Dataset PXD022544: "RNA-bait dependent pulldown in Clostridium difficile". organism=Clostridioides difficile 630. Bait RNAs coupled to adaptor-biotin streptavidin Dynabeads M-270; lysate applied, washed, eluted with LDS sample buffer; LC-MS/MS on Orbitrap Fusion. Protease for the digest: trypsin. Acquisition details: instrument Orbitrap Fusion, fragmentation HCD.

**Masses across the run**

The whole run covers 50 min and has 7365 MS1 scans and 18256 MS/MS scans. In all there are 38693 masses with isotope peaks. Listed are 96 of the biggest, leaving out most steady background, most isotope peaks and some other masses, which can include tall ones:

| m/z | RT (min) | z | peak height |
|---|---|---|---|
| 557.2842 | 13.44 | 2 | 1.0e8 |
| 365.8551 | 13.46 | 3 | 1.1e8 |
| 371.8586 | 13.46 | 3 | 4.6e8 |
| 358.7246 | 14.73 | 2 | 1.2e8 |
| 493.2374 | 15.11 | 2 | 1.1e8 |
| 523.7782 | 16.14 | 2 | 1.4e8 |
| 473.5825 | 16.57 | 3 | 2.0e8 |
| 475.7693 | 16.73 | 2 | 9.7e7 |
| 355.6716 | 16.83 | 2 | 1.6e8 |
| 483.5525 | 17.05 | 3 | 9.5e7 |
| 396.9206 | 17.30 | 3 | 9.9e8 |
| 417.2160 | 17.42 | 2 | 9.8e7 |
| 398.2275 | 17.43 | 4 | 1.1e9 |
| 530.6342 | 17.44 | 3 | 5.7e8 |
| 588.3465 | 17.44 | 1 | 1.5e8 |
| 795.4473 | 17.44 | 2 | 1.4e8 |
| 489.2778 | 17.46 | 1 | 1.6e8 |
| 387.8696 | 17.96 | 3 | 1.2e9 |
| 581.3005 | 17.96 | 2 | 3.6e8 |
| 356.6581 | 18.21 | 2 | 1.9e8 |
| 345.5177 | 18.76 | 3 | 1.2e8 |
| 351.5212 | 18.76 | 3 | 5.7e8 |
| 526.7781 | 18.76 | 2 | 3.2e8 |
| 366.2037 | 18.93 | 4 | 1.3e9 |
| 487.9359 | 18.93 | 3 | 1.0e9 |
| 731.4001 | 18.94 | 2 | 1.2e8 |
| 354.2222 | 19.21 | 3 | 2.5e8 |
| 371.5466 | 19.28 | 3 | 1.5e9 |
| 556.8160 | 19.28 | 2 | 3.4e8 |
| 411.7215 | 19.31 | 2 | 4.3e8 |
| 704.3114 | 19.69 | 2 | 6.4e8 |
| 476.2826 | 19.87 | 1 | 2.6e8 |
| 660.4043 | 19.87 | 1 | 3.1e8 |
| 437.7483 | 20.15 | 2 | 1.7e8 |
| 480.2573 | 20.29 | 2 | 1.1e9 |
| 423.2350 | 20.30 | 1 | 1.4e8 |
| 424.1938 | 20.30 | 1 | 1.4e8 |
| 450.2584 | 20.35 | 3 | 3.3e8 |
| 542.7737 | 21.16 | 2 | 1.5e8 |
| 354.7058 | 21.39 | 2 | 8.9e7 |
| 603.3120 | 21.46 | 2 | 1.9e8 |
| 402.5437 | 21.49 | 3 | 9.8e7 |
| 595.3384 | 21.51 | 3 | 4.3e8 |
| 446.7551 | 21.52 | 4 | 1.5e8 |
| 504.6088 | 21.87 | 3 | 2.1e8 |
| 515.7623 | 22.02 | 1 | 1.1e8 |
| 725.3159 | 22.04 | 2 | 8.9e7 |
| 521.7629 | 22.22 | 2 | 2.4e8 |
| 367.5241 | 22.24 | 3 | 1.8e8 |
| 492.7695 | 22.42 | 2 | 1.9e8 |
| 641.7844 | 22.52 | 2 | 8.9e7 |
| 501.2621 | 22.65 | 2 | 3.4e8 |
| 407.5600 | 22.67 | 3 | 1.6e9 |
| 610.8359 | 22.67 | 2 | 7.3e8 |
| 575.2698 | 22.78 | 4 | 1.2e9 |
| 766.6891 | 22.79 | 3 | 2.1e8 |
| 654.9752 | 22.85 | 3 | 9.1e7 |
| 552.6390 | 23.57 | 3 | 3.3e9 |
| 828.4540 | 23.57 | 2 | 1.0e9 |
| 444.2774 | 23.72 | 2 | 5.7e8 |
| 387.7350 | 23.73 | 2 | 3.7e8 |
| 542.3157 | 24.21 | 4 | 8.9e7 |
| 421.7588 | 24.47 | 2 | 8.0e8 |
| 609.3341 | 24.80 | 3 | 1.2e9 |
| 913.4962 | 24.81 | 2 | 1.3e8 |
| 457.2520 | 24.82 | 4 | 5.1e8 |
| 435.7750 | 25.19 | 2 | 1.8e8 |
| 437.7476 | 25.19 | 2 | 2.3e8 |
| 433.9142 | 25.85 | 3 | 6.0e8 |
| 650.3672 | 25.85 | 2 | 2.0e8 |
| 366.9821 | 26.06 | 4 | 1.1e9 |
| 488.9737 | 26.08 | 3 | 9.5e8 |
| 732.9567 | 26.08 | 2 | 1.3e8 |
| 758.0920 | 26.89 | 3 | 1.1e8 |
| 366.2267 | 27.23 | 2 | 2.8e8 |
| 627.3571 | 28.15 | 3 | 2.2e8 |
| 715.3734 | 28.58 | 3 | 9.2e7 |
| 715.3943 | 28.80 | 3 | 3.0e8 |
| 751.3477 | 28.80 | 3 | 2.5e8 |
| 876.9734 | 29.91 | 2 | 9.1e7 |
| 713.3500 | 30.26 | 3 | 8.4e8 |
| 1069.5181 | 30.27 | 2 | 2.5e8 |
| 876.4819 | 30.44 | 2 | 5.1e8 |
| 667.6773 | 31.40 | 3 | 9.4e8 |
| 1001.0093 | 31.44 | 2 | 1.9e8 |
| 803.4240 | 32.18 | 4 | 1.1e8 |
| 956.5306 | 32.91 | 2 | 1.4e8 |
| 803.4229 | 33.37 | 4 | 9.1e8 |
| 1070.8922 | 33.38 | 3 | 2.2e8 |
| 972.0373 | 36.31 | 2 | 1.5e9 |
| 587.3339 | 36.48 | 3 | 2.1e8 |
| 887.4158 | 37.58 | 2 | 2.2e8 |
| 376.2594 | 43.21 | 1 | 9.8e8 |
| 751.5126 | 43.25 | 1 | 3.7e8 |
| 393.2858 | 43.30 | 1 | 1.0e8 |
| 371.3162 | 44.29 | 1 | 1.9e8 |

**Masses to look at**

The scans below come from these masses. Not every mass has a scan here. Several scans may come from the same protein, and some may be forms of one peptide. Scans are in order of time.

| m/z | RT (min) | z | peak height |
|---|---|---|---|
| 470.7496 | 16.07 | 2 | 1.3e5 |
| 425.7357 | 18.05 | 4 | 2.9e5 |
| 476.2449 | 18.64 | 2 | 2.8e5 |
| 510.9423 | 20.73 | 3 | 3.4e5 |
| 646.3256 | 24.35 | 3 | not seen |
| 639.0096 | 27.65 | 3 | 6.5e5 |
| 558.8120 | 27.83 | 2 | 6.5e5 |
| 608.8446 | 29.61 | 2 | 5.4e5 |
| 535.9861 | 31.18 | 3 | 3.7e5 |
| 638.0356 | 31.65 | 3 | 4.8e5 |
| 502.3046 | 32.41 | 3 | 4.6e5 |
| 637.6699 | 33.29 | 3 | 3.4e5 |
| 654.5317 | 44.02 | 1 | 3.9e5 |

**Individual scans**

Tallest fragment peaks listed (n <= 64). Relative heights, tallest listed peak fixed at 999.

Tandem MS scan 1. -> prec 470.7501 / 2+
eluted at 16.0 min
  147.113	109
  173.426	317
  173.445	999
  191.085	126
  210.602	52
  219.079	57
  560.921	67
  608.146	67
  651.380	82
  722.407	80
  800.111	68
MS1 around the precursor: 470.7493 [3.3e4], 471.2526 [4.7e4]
Sequence: M(+15.99)AASAAFKK
Est. probability: 90%
Protein: Elongation factor G (EF-G) (fusA1, Q18CA6)
Fragment annotation: 147.113 y1 +K; 651.380 y6; 722.407 y7 +A; 219.079 b2 +M(+15.99)A; 191.085 a2

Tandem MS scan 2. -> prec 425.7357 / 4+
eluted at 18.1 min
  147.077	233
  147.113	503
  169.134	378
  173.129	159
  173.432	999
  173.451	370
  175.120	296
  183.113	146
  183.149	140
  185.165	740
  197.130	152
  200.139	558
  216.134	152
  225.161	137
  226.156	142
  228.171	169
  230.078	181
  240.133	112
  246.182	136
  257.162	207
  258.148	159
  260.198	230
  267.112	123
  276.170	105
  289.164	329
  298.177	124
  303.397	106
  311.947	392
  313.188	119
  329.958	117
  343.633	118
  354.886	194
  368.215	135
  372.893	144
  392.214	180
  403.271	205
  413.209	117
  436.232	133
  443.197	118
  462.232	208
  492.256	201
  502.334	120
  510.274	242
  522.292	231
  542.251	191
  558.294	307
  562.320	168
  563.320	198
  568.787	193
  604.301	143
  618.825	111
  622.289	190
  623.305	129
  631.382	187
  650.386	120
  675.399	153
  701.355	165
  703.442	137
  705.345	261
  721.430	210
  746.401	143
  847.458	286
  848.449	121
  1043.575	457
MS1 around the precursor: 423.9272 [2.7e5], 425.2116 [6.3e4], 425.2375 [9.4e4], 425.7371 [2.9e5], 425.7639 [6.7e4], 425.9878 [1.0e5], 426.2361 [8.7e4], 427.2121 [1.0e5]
Sequence: VINDSKPVTDEVKQK
Est. probability: 99%
Protein: Transcriptional regulator, LacI family (ccpA, Q18AR8)
Fragment annotation: 147.113 y1 +K; 403.271 y3 +KQ; 502.334 y4 +V; 631.382 y5 +E; 746.401 y6 +D; 847.458 y7 +T; 1043.575 y9 +PV; 522.292 y9^2+; 257.162 y2-18; 258.148 y2-17; 185.165 a2; 298.177 internal PVT; 313.188 internal SKP; 542.251 internal PVTDE

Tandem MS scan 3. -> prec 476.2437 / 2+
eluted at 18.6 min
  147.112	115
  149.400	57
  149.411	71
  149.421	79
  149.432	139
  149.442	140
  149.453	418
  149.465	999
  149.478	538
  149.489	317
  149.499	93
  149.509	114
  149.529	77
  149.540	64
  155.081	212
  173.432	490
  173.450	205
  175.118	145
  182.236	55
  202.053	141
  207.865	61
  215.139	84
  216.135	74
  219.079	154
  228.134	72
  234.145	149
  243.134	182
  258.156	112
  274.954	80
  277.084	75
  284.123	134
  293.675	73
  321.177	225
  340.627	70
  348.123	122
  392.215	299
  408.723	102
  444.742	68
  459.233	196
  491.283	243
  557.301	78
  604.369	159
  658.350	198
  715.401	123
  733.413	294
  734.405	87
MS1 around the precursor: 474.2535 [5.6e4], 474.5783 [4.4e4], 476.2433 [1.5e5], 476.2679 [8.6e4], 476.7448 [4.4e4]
Sequence: AM(+15.99)ELVASSK
Est. probability: 99%
Protein: ATP synthase gamma chain (atpG, Q180W7)
Fragment annotation: 147.112 y1 +K; 234.145 y2 +S; 321.177 y3 +S; 392.215 y4 +A; 491.283 y5 +V; 604.369 y6 +L; 733.413 y7 +E; 219.079 b2 +AM(+15.99); 348.123 b3 +E; 216.135 y2-18; 715.401 y7-18; 155.081 b2-64; 284.123 b3-64

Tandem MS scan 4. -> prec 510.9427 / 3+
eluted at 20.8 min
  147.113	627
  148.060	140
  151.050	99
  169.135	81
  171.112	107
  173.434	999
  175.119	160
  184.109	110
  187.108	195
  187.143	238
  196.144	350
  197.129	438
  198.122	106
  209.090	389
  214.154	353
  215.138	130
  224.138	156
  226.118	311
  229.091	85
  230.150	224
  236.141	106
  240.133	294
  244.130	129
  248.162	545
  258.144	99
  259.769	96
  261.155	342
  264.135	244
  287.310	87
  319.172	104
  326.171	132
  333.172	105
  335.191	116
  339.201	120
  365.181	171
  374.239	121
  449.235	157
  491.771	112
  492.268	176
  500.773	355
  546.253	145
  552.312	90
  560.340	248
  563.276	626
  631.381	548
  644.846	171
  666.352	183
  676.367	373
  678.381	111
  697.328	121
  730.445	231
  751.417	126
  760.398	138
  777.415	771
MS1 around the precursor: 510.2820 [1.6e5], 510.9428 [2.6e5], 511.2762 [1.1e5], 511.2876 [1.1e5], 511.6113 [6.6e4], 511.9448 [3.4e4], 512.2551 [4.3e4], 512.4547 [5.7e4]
Sequence: NKGDEEKVASVLNK
Est. probability: 95%
Protein: Elongation factor G (EF-G) (fusA1, Q18CA6)
Fragment annotation: 147.113 y1 +K; 261.155 y2 +N; 374.239 y3 +L; 560.340 y5 +SV; 631.381 y6 +A; 730.445 y7 +V; 644.846 y12^2+; 244.130 y2-17; 226.118 b2-17; 240.133 internal VAS-18; 258.144 internal VAS

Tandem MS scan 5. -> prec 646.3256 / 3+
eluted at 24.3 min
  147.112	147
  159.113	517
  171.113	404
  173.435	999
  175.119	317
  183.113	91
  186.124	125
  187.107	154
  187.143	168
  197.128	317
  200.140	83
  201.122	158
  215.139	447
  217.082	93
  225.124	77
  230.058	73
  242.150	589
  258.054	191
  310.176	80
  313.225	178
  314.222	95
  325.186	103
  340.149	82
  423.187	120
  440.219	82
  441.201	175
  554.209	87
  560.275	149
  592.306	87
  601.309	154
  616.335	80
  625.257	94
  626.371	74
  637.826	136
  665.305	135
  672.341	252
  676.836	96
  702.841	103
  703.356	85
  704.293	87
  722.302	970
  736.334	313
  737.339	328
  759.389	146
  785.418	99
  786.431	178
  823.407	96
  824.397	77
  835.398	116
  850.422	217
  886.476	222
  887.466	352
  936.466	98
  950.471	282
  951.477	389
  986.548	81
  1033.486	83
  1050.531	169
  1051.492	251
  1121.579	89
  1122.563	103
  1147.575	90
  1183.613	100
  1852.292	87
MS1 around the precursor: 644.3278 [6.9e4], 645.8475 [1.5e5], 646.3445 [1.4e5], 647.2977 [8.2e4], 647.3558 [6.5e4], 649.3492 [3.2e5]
Sequence: not identified

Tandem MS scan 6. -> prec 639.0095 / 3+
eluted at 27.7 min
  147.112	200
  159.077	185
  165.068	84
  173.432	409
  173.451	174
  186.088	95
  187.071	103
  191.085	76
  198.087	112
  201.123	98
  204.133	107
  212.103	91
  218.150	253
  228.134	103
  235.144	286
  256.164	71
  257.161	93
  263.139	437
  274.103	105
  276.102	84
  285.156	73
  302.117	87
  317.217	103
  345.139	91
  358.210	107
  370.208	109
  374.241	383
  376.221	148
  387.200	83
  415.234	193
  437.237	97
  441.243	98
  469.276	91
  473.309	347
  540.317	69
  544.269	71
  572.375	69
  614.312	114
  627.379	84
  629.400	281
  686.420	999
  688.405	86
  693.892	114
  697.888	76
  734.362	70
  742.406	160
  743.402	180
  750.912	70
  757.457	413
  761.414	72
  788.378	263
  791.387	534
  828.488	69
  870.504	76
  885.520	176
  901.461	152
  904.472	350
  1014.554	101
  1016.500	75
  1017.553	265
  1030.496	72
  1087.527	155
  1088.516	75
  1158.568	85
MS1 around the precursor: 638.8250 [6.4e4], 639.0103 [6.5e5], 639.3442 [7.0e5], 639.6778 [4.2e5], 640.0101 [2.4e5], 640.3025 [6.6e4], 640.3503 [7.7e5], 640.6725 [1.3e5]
Sequence: ASGESIKDIEGAAGGVVGVAK
Est. probability: 99%
Protein: Ribonucleoside-diphosphate reductase (nrdE, Q184I5)
Fragment annotation: 147.112 y1 +K; 218.150 y2 +A; 317.217 y3 +V; 374.241 y4 +G; 473.309 y5 +V; 572.375 y6 +V; 629.400 y7 +G; 686.420 y8 +G; 757.457 y9 +A; 828.488 y10 +A; 885.520 y11 +G; 1014.554 y12 +E; 159.077 b2 +AS; 345.139 b4 +GE; 788.378 b8; 901.461 b9 +I; 1030.496 b10 +E; 1087.527 b11 +G; 544.269 b11^2+; 1158.568 b12 +A; 201.123 y2-17; 198.087 b3-18; 791.387 b18-17^2+; 186.088 internal AGG; 187.071 internal GE; 228.134 internal GVA; 256.164 internal GVV; 274.103 internal SGE; 285.156 internal AGGV

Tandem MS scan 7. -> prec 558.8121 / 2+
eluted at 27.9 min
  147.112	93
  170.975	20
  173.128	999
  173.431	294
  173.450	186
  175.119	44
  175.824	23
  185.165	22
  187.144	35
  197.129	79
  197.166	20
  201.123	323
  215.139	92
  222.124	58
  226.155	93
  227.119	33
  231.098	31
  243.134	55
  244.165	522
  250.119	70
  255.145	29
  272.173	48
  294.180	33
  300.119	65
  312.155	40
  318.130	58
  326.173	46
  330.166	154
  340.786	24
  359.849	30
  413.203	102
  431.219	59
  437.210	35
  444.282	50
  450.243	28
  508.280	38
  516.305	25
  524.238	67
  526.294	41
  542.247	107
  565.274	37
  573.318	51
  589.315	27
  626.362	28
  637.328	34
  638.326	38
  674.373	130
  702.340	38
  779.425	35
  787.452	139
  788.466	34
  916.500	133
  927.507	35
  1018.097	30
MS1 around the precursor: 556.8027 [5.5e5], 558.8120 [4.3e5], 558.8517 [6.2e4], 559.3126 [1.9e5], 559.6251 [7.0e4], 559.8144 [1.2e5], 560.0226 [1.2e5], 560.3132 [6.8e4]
Sequence: SLELTESIPK
Est. probability: 99%
Protein: Elongation factor G (EF-G) (fusA1, Q18CA6)
Fragment annotation: 147.112 y1 +K; 244.165 y2 +P; 444.282 y4 +SI; 573.318 y5 +E; 674.373 y6 +T; 787.452 y7 +L; 916.500 y8 +E; 201.123 b2 +SL; 330.166 b3 +E; 226.155 y2-18; 450.243 y8-17^2+; 312.155 b3-18; 526.294 b5-18; 173.128 a2; 187.144 internal LT-28; 197.129 internal LT-18; 215.139 internal LT; 231.098 internal TE; 243.134 internal LE; 300.119 internal TES-18; 318.130 internal TES

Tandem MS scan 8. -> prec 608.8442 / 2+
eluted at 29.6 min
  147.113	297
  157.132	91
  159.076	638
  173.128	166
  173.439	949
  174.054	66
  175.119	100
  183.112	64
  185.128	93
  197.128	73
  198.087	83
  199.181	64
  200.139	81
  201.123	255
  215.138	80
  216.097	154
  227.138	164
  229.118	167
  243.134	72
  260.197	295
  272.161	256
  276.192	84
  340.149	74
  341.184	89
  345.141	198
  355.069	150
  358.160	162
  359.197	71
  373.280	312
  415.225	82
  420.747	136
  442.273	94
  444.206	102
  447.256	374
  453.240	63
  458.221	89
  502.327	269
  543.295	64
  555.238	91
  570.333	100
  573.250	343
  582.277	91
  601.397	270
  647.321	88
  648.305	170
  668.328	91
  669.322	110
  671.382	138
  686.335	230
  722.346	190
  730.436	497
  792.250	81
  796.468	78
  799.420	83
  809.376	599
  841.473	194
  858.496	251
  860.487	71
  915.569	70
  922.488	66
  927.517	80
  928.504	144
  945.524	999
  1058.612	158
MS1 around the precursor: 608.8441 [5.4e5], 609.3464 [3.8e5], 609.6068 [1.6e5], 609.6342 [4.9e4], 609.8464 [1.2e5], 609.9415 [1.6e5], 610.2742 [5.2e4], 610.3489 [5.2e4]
Sequence: SALSQEVEILK
Est. probability: 99%
Protein: ATP synthase gamma chain (atpG, Q180W7)
Fragment annotation: 147.113 y1 +K; 260.197 y2 +L; 373.280 y3 +I; 502.327 y4 +E; 601.397 y5 +V; 730.436 y6 +E; 858.496 y7 +Q; 945.524 y8 +S; 1058.612 y9 +L; 159.076 b2 +SA; 272.161 b3 +L; 359.197 b4 +S; 841.473 y7-17; 420.747 y7-18^2+; 927.517 y8-18; 928.504 y8-17; 341.184 b4-18; 157.132 internal AL-28; 173.128 internal LS-28; 183.112 internal LS-18; 185.128 internal AL; 198.087 internal SQ-18; 201.123 internal LS; 215.138 internal EI-28; 216.097 internal SQ; 229.118 internal EV; 243.134 internal EI; 340.149 internal EVE-18; 345.141 internal SQE; 358.160 internal EVE

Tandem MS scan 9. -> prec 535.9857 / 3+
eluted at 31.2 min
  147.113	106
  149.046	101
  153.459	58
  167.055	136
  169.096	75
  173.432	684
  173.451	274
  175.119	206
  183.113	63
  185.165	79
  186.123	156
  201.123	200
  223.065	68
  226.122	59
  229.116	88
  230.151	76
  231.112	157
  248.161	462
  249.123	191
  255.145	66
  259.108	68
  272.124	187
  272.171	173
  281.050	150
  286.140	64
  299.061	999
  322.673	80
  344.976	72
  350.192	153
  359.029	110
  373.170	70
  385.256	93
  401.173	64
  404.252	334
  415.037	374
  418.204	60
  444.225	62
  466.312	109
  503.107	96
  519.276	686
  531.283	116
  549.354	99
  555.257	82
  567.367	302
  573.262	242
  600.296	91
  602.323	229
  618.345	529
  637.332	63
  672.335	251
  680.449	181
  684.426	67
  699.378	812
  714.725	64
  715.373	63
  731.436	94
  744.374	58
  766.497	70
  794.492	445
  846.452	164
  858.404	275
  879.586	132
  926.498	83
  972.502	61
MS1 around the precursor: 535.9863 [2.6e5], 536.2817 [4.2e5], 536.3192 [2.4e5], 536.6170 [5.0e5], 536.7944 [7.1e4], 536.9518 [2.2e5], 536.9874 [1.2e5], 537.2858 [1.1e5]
Sequence: RIPVTINLPALQDR
Est. probability: 99%
Protein: Transcription antiterminator (CD630_05160, Q188W2)
Fragment annotation: 175.119 y1 +R; 418.204 y3 +QD; 531.283 y4 +L; 602.323 y5 +A; 699.378 y6 +P; 350.192 y6^2+; 926.498 y8 +NL; 466.312 b4; 567.367 b5 +T; 680.449 b6 +I; 794.492 b7 +N; 401.173 y3-17; 549.354 b5-18; 766.497 a7

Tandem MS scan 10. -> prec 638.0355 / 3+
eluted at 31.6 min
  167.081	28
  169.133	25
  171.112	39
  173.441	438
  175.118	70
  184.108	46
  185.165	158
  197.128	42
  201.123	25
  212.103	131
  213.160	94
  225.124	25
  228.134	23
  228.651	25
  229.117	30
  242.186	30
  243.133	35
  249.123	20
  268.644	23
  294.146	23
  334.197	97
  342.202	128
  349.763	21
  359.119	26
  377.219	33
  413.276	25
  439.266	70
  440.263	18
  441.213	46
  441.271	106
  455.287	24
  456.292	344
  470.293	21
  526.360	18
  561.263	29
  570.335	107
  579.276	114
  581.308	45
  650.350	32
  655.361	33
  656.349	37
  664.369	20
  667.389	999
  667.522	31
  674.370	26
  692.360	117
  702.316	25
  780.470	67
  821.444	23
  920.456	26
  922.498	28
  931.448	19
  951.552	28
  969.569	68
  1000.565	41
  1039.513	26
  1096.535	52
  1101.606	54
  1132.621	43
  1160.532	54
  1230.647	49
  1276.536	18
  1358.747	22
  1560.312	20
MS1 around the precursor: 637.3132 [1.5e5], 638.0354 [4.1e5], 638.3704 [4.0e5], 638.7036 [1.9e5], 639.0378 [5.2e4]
Sequence: VLEVIKETGYIPNPLAR
Est. probability: 99%
Protein: Transcriptional regulator, LacI family (ccpA, Q18AR8)
Fragment annotation: 175.118 y1 +R; 456.292 y4 +PLA; 228.651 y4^2+; 570.335 y5 +N; 667.389 y6 +P; 334.197 y6^2+; 780.470 y7 +I; 1000.565 y9 +GY; 1101.606 y10 +T; 1230.647 y11 +E; 1358.747 y12 +K; 213.160 b2 +VL; 342.202 b3 +E; 441.271 b4 +V; 969.569 b9; 1132.621 b10 +Y; 439.266 y4-17; 951.552 b9-18; 185.165 a2; 413.276 a4; 184.108 internal PN-28; 201.123 internal EV-28; 212.103 internal PN; 225.124 internal LE-18; 229.117 internal EV; 242.186 internal IK; 243.133 internal LE; 455.287 internal LEVI

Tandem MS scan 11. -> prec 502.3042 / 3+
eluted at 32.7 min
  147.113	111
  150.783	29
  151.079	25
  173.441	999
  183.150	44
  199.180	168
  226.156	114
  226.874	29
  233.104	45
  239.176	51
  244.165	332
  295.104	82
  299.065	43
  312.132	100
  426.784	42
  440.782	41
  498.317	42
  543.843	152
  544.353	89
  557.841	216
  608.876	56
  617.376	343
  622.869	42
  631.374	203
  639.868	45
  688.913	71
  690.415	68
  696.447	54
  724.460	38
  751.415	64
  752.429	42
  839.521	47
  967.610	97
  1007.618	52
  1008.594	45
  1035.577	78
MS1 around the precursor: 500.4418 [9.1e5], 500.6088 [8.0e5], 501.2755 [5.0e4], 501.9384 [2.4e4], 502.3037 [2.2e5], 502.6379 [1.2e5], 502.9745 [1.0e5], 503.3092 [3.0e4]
Sequence: unassigned

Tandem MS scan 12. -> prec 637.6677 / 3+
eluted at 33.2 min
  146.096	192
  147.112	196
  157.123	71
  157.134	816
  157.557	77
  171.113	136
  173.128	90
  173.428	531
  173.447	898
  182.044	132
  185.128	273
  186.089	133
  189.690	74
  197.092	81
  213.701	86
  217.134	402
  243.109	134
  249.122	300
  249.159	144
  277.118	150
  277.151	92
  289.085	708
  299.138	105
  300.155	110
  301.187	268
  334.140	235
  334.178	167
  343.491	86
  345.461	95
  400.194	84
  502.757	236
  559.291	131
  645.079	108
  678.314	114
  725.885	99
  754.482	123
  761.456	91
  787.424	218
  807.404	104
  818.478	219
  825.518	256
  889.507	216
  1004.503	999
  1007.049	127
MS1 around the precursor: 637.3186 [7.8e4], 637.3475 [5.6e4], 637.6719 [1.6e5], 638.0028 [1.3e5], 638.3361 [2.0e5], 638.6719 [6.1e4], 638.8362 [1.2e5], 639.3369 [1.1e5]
Sequence: ALFEGIYIPTKEDWTK
Est. probability: 85%
Protein: Ribonucleoside-diphosphate reductase (nrdE, Q184I5)
Fragment annotation: 147.112 y1 +K; 678.314 y5; 1004.503 y8 +PTK; 502.757 y8^2+; 559.291 y9^2+ +I; 725.885 y12^2+ +GIY; 185.128 b2 +AL; 157.134 a2; 300.155 internal EGI; 334.140 internal FEG; 334.178 internal GIY

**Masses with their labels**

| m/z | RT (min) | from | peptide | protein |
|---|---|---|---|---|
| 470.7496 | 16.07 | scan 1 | M(+15.99)AASAAFKK | fusA1 |
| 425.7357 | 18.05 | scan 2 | VINDSKPVTDEVKQK | ccpA |
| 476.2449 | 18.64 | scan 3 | AM(+15.99)ELVASSK | atpG |
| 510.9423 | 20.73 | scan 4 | NKGDEEKVASVLNK | fusA1 |
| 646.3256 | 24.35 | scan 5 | unknown | - |
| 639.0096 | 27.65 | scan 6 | ASGESIKDIEGAAGGVVGVAK | nrdE |
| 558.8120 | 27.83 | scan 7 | SLELTESIPK | fusA1 |
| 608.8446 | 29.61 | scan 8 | SALSQEVEILK | atpG |
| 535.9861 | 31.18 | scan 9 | RIPVTINLPALQDR | Transcription antiterminator (Q188W2) |
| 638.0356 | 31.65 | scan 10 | VLEVIKETGYIPNPLAR | ccpA |
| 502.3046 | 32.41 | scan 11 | unknown | - |
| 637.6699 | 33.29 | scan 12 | ALFEGIYIPTKEDWTK | nrdE |
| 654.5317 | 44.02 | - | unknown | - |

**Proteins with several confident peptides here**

- Scans 1, 4 and 7: 3 peptides of Elongation factor G (EF-G) (fusA1, Q18CA6). These scans cover residues 105-114, 366-379 and 531-539 of its 642 residues.
- Scans 2 and 10: 2 peptides of Transcriptional regulator, LacI family (ccpA, Q18AR8). These scans cover residues 24-55 of its 338 residues.
- Scans 3 and 8: 2 peptides of ATP synthase gamma chain (atpG, Q180W7). These scans cover residues 25-33 and 173-183 of its 292 residues.
- Scans 6 and 12: 2 peptides of Ribonucleoside-diphosphate reductase (nrdE, Q184I5). These scans cover residues 203-223 and 543-558 of its 699 residues.